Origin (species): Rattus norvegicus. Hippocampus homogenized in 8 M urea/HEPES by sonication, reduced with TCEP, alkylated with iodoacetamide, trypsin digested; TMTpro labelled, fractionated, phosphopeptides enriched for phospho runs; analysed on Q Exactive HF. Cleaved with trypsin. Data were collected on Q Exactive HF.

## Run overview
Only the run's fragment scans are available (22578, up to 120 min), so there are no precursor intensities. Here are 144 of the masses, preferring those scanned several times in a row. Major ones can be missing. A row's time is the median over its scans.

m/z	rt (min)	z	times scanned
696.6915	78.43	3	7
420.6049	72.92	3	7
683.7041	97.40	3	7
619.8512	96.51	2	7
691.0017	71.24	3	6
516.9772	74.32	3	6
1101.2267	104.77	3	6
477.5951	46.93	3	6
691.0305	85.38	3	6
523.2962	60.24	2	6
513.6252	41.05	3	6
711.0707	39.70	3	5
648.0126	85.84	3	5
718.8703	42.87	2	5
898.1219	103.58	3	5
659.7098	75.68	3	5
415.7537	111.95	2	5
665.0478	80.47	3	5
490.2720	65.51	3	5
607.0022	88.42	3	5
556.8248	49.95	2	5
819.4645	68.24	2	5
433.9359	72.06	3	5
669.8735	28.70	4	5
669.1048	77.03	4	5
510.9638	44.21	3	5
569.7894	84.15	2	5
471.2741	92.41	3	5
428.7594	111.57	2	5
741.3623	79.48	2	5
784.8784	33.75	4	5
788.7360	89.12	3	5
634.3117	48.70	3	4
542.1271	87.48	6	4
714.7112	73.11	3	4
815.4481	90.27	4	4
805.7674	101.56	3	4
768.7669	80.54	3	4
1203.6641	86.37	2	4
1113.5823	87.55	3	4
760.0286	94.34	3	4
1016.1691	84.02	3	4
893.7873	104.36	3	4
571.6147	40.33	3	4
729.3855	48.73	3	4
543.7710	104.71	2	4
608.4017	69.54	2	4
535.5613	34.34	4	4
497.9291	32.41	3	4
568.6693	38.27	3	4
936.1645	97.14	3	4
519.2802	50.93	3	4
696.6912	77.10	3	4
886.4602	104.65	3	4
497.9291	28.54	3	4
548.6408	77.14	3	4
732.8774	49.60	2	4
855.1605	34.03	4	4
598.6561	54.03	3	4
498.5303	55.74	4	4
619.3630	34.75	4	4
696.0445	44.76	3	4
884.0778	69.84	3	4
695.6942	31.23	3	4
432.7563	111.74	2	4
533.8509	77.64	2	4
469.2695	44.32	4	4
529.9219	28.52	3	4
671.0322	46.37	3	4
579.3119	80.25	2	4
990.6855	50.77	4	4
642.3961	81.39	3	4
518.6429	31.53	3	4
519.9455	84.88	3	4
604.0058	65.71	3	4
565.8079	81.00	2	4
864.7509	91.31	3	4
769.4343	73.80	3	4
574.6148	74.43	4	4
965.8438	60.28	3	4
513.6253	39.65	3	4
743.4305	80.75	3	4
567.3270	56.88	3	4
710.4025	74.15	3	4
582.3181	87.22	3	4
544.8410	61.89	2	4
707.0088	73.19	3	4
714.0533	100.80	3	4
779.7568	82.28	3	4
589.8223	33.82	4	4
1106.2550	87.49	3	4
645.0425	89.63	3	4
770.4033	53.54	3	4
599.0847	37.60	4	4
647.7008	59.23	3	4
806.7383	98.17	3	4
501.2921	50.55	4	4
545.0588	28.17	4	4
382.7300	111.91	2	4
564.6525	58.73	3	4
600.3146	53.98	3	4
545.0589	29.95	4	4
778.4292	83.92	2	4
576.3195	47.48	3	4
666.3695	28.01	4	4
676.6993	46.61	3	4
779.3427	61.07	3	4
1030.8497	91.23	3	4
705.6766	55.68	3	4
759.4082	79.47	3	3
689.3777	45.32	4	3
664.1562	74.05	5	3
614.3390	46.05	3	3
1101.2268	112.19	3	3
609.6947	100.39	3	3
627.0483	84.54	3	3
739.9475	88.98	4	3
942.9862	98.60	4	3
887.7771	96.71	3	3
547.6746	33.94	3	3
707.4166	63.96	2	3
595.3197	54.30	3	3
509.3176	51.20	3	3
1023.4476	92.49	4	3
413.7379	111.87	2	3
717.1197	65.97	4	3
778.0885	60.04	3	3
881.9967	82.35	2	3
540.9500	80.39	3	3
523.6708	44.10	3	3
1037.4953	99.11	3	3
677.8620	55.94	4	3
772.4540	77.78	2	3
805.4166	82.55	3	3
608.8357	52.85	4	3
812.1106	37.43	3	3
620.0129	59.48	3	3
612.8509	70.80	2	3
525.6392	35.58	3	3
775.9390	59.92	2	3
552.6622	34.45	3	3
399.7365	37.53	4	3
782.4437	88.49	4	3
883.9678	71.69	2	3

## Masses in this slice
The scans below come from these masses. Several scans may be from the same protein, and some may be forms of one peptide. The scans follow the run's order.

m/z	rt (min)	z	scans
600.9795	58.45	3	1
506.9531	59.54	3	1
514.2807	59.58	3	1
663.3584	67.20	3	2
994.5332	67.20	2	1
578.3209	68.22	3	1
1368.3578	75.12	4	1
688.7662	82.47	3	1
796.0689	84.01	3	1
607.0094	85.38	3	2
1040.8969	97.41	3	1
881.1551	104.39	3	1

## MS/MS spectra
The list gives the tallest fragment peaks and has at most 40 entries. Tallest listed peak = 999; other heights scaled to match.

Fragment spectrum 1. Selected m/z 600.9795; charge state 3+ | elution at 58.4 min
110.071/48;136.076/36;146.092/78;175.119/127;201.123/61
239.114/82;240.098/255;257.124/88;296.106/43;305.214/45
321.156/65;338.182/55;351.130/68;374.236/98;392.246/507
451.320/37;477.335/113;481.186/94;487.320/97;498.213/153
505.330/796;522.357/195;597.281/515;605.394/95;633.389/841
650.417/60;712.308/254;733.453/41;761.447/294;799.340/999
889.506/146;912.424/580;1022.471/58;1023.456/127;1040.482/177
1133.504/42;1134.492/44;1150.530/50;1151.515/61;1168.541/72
Interpretation: (tmtpro)-SLQQQLSDVC(cam)YR - very high, 99%
From: SEC14 domain and spectrin repeat-containing protein 1 (Sestd1, B5DFL9)
Fragment ions: 799.34 y6, 633.39 b3, 505.33 b2, 912.42 y7, 597.28 y4, 392.25 b1, 761.45 b4, 712.31 y5, 1040.48 y8, 498.21 y3, 889.51 b5, 175.12 y1, 1023.46 y8-NH3, 477.34 a2, 487.32 b2-H2O, 605.39 a3, 481.19 y3-NH3, 257.12 internal QQ, 1168.54 y9, 321.16 y2-NH3, 1151.52 y9-NH3, 201.12 internal LS, 1022.47 y8-H2O, 338.18 y2, 1150.53 y9-H2O, 305.21 cleaved tag, 733.45 a4, 136.08 imm Y

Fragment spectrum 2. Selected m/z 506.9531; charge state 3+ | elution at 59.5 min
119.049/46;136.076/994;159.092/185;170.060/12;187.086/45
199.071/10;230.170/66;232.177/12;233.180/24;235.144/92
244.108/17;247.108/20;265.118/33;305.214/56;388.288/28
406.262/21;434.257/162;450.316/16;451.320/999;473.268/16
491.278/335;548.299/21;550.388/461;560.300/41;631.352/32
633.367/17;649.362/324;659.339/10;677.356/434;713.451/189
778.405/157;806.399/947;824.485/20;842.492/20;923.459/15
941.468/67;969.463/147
Interpretation: (tmtpro)-EGWEYVK(tmtpro) - very high, 99%
From: MICOS complex subunit MIC13 (Micos13, M0R719)
Fragment ions: 451.32 y1, 136.08 imm Y, 806.40 b4, 550.39 y2, 677.36 b3, 491.28 b2, 649.36 a3, 713.45 y3, 159.09 imm W, 434.26 b1, 778.41 a4, 969.46 b5, 941.47 a5, 305.21 cleaved tag, 406.26 a1, 824.49 y4-H2O, 842.49 y4, 244.11 internal GW, 473.27 b2-H2O

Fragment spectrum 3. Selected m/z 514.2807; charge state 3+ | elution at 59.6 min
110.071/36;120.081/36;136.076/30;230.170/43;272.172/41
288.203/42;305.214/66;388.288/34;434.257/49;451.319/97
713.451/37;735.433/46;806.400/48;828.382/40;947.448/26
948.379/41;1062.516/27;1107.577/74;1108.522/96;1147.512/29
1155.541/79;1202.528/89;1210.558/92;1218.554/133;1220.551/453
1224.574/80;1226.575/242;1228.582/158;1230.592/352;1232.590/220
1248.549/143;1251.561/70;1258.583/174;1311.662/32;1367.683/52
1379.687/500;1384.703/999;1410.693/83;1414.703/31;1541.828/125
Interpretation: not identified

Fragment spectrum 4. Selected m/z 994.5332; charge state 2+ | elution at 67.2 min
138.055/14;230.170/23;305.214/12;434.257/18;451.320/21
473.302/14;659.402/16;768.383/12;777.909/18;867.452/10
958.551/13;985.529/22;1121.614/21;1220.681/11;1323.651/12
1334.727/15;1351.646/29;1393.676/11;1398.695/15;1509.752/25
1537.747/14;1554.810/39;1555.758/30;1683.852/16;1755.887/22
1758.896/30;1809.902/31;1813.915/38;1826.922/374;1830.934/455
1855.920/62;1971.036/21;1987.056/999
Interpretation: (tmtpro)-EGYNVYGIESVK(tmtpro) + a sodium ion in place of a proton (+21.982 Da) (site open) - low, 40%
From: Glutamate receptor 2 (Gria2, P19491), if the peptide is right
Fragment ions: 1554.81 y11, 1351.65 b9, 1509.75 a11, 985.53 prec-H2O++, 451.32 y1, 1121.61 y7, 777.91 y11++, 434.26 b1, 1334.73 y9, 1537.75 b11, 958.55 y6, 768.38 b4, 1323.65 a9, 305.21 cleaved tag, 1220.68 y8, 867.45 b5

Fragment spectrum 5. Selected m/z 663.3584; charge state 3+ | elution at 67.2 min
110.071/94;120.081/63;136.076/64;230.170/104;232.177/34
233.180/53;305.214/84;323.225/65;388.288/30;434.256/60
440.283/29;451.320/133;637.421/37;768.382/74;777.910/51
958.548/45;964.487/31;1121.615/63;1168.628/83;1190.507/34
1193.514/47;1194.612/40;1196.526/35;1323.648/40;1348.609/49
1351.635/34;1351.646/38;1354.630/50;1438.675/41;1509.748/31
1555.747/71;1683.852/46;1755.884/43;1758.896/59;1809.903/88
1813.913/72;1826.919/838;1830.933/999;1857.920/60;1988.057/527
Interpretation: (tmtpro)-EGYNVYGIESVK(tmtpro) with a sodium ion in place of a proton (+21.982 Da) (unlocalised) - low, 40%
From: Glutamate receptor 2 (Gria2, P19491), if the peptide is right
Fragment ions: 1988.06 prec, 451.32 y1, 305.21 cleaved tag, 768.38 b4, 136.08 imm Y, 1121.62 y7, 434.26 b1, 777.91 y11++, 958.55 y6, 1438.68 b10, 1323.65 a9, 1351.65 b9, 637.42 y3

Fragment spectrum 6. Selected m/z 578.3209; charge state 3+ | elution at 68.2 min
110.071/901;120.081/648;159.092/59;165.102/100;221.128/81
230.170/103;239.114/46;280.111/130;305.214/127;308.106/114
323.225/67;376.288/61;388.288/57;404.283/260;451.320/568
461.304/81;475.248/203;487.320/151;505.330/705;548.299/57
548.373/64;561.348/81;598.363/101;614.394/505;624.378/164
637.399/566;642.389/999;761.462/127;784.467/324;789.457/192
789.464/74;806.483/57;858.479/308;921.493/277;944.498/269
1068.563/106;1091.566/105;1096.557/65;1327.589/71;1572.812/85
Interpretation: (tmtpro)-VTHFC(cam)FWK(tmtpro) - very high, 99%
From: SEC14 domain and spectrin repeat-containing protein 1 (Sestd1, B5DFL9)
Fragment ions: 642.39 b3, 110.07 imm H, 505.33 b2, 120.08 imm F, 451.32 y1, 637.40 y2, 614.39 a3, 784.47 y3, 944.50 y4, 404.28 b1, 475.25 b5++, 789.46 b4, 624.38 b3-H2O, 487.32 b2-H2O, 280.11 internal FC(cam)-CO, 305.21 cleaved tag, 761.46 a4, 308.11 internal FC(cam), 1068.56 a6, 1091.57 y5, 1096.56 b6, 376.29 a1, 159.09 imm W, 239.11 internal TH

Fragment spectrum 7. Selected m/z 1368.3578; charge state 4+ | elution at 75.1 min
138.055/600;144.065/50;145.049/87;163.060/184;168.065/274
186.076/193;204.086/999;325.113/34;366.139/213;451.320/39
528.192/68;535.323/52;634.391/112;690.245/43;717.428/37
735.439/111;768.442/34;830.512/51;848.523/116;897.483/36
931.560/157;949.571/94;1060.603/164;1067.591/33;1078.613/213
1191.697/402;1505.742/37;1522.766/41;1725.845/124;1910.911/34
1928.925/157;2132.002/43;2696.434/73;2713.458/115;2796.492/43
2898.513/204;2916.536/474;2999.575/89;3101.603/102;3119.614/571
Interpretation: (tmtpro)-MVVTLTELPSGNDTSGLENK(tmtpro), glycosylated (about 2757 Da of glycan, composition uncertain) - high, 90%
From: Glutamate receptor 2 (Gria2, P19491)
Fragment ions: 204.09 ox HexNAc, 138.06 ox HexNAc fragment, 3119.61 Y2, 2916.54 Y1, 1191.70 b8, 168.07 ox HexNAc-2H2O, 1078.61 b7, 366.14 ox HexHexNAc, 186.08 ox HexNAc-H2O, 1060.60 b7-H2O, 931.56 b6-H2O, 848.52 b5, 2713.46 Y0, 634.39 b3, 735.44 b4, 949.57 b6, 528.19 ox Hex2HexNAc, 535.32 b2, 830.51 b5-H2O, 144.07 ox HexNAc fragment, 1522.77 y12, 451.32 y1, 1505.74 y12-NH3, 717.43 b4-H2O

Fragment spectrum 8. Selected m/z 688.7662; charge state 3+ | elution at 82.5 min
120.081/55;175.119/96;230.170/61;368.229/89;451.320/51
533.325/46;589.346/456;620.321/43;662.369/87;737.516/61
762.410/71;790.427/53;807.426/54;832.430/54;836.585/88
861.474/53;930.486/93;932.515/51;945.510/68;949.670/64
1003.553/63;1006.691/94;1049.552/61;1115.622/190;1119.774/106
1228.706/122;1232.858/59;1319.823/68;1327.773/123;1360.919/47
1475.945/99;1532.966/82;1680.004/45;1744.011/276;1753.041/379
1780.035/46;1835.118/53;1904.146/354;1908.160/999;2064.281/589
Interpretation: (tmtpro)-K(tmtpro)VIGILQDGFPIR - very high, 99%
From: Similar to 3110080A02Rik protein (Predicted) (Ttpal, A6JX39)
Fragment ions: 2064.28 prec, 589.35 y5, 1115.62 y10, 1327.77 y12, 1228.71 y11, 1119.77 b5, 1475.95 b8, 175.12 y1, 1006.69 b4, 368.23 y3-NH3, 836.59 b2, 1532.97 b9, 945.51 y8, 949.67 b3, 737.52 b1, 1232.86 b6, 120.08 imm F, 832.43 y7, 1360.92 b7

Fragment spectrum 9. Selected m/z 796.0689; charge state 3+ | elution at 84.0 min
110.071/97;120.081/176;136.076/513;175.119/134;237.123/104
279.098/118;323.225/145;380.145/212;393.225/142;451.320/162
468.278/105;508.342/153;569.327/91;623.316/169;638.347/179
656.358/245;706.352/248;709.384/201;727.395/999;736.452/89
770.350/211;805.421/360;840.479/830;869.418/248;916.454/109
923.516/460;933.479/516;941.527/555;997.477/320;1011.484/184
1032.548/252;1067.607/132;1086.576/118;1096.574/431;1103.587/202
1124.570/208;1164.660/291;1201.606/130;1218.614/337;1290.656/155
Interpretation: (tmtpro)-YTSALTYDAVQVM(ox)TEAFR - very high, 99%
From: Glutamate receptor 2 (Gria2, P19491)
Fragment ions: 727.40 b4, 840.48 b5, 941.53 b6, 933.48 y8-CH4SO, 136.08 imm Y, 923.52 b6-H2O, 805.42 y7-CH4SO, 1218.61 y11-CH4SO, 997.48 y8, 1032.55 y9-CH4SO, 706.35 y6-CH4SO, 869.42 y7, 656.36 b3, 380.15 internal TYD, 770.35 y6, 1103.59 y10-CH4SO, 709.38 b4-H2O, 638.35 b3-H2O, 120.08 imm F, 623.32 y5, 1290.66 b9, 393.23 y3, 175.12 y1, 1201.61 b8-H2O, 279.10 internal YD, 1086.58 b7-H2O, 468.28 b1, 569.33 b2

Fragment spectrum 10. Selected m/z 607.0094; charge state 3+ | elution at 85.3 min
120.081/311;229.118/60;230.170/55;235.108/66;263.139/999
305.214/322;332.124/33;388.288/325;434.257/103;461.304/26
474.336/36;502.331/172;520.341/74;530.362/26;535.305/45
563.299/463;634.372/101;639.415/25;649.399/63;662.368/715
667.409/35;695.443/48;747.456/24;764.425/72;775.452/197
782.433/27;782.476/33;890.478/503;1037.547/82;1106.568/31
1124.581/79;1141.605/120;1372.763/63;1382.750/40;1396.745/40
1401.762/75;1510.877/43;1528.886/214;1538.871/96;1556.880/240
Interpretation: (tmtpro)-EEVIDFSK(tmtpro)PF - very high, 99%
From: Glutamate receptor 2 (Gria2, P19491) (or a close relative)
Fragment ions: 263.14 y2, 662.37 b3, 890.48 b5, 563.30 b2, 305.21 cleaved tag, 120.08 imm F, 1556.88 b8, 1528.89 a8, 775.45 b4, 502.33 internal SK(tmtpro)-H2O, 434.26 b1, 634.37 a3, 1538.87 b8-H2O, 1037.55 b6, 1124.58 b7, 520.34 internal SK(tmtpro), 235.11 internal FS, 649.40 internal FSK(tmtpro)-H2O, 229.12 internal EV, 695.44 y3, 535.31 a2, 667.41 internal FSK(tmtpro), 782.48 y4, 1106.57 b7-H2O, 782.43 internal DFSK(tmtpro), 530.36 internal K(tmtpro)P, 747.46 a4

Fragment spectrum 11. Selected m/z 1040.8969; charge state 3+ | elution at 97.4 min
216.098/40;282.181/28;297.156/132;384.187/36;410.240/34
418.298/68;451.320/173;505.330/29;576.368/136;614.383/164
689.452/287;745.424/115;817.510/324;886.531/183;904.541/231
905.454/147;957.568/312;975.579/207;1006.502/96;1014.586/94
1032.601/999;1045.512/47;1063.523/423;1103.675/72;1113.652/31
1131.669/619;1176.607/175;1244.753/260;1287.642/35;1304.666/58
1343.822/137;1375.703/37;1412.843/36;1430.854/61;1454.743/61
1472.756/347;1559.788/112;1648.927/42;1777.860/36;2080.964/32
Interpretation: (tmtpro)-ISALQSAGVIVSMSPAQLGTC(cam)MYK(tmtpro) - very high, 99%
From: Succinate--CoA ligase [ADP/GDP-forming] subunit alpha, mitochondrial (Suclg1, P13086)
Fragment ions: 1032.60 b8, 1131.67 b9, 1063.52 y6, 1472.76 y10, 817.51 b5, 957.57 b7-H2O, 689.45 b4, 1244.75 b10, 904.54 b6, 975.58 b7, 886.53 b6-H2O, 1176.61 y7, 451.32 y1, 614.38 y2, 905.45 y4, 1343.82 b11, 576.37 b3, 297.16 internal PAQ, 745.42 y3, 1559.79 y11, 1006.50 y5, 1014.59 b8-H2O, 1103.68 a9, 418.30 b1, 1430.85 b12, 1454.74 y10-H2O, 1304.67 y8, 1045.51 y6-H2O, 1648.93 b14, 216.10 internal QS, 1375.70 y9, 384.19 internal SPAQ, 1412.84 b12-H2O, 1777.86 y13, 1287.64 y8-NH3, 410.24 internal PAQL, 1113.65 b9-H2O, 505.33 b2

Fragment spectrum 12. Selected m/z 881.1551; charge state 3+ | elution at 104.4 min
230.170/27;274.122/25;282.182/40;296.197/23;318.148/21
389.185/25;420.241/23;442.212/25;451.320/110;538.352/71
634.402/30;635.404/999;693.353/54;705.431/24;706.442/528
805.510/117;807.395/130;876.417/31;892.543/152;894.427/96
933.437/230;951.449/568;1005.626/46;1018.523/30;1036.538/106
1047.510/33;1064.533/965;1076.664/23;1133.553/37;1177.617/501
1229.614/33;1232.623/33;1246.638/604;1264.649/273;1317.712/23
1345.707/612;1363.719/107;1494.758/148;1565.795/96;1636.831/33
Interpretation: (tmtpro)-DSWNSGIISVMAALSVAPSK(tmtpro) - very high, 99%
From: MICOS complex subunit MIC13 (Micos13, M0R719)
Fragment ions: 635.40 y3, 1064.53 b7, 1345.71 b10-H2O, 1246.64 b9-H2O, 951.45 b6, 706.44 y4, 1177.62 b8, 1264.65 b9, 933.44 b6-H2O, 892.54 y6, 1494.76 b11, 807.40 b4, 805.51 y5, 451.32 y1, 1363.72 b10, 1036.54 a7, 894.43 b5, 1565.80 b12, 538.35 y2, 693.35 b3, 1005.63 y7, 1636.83 b13, 1047.51 b7-NH3, 876.42 b5-H2O, 389.19 internal SVMA, 274.12 internal MAA, 1076.66 y8, 420.24 b1, 318.15 internal SVM

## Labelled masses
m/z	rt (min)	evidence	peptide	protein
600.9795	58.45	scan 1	(tmtpro)-SLQQQLSDVC(cam)YR	Sestd1
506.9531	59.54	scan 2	(tmtpro)-EGWEYVK(tmtpro)	Micos13
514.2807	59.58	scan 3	unassigned	-
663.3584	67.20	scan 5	(tmtpro)-EGYNVYGIESVK(tmtpro) with a sodium ion in place of a proton (+21.982 Da) (unlocalised) (only a guess)	Gria2, if the peptide is right
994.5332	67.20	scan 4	(tmtpro)-EGYNVYGIESVK(tmtpro) + a sodium ion in place of a proton (+21.982 Da) (site open) (only a guess)	Gria2, if the peptide is right
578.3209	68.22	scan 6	(tmtpro)-VTHFC(cam)FWK(tmtpro)	Sestd1
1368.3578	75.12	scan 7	(tmtpro)-MVVTLTELPSGNDTSGLENK(tmtpro) with an N-glycan of about 2757 Da, composition not settled	Gria2
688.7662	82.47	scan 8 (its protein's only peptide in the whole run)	(tmtpro)-K(tmtpro)VIGILQDGFPIR	Ttpal (rests on one peptide)
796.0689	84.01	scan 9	(tmtpro)-YTSALTYDAVQVM(ox)TEAFR	Gria2
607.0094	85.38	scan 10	(tmtpro)-EEVIDFSK(tmtpro)PF	Gria2 (or a close relative)
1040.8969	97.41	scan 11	(tmtpro)-ISALQSAGVIVSMSPAQLGTC(cam)MYK(tmtpro)	Suclg1
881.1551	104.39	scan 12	(tmtpro)-DSWNSGIISVMAALSVAPSK(tmtpro)	Micos13

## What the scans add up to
- Scans 1 and 6: 2 peptides of SEC14 domain and spectrin repeat-containing protein 1 (Sestd1, B5DFL9). These scans cover residues 108-115 and 354-365 of its 696 residues.
- Scans 2 and 12: 2 peptides of MICOS complex subunit MIC13 (Micos13, M0R719). These scans cover residues 83-102 and 109-115 of its 119 residues.
- Scans 7, 9 and 10: 3 peptides of Glutamate receptor 2 (Gria2, P19491). These scans cover residues 295-312, 395-414 and 507-516 of its 883 residues. 1 of the peptides could also come from a close relative. Scans 4 and 5 may belong here too.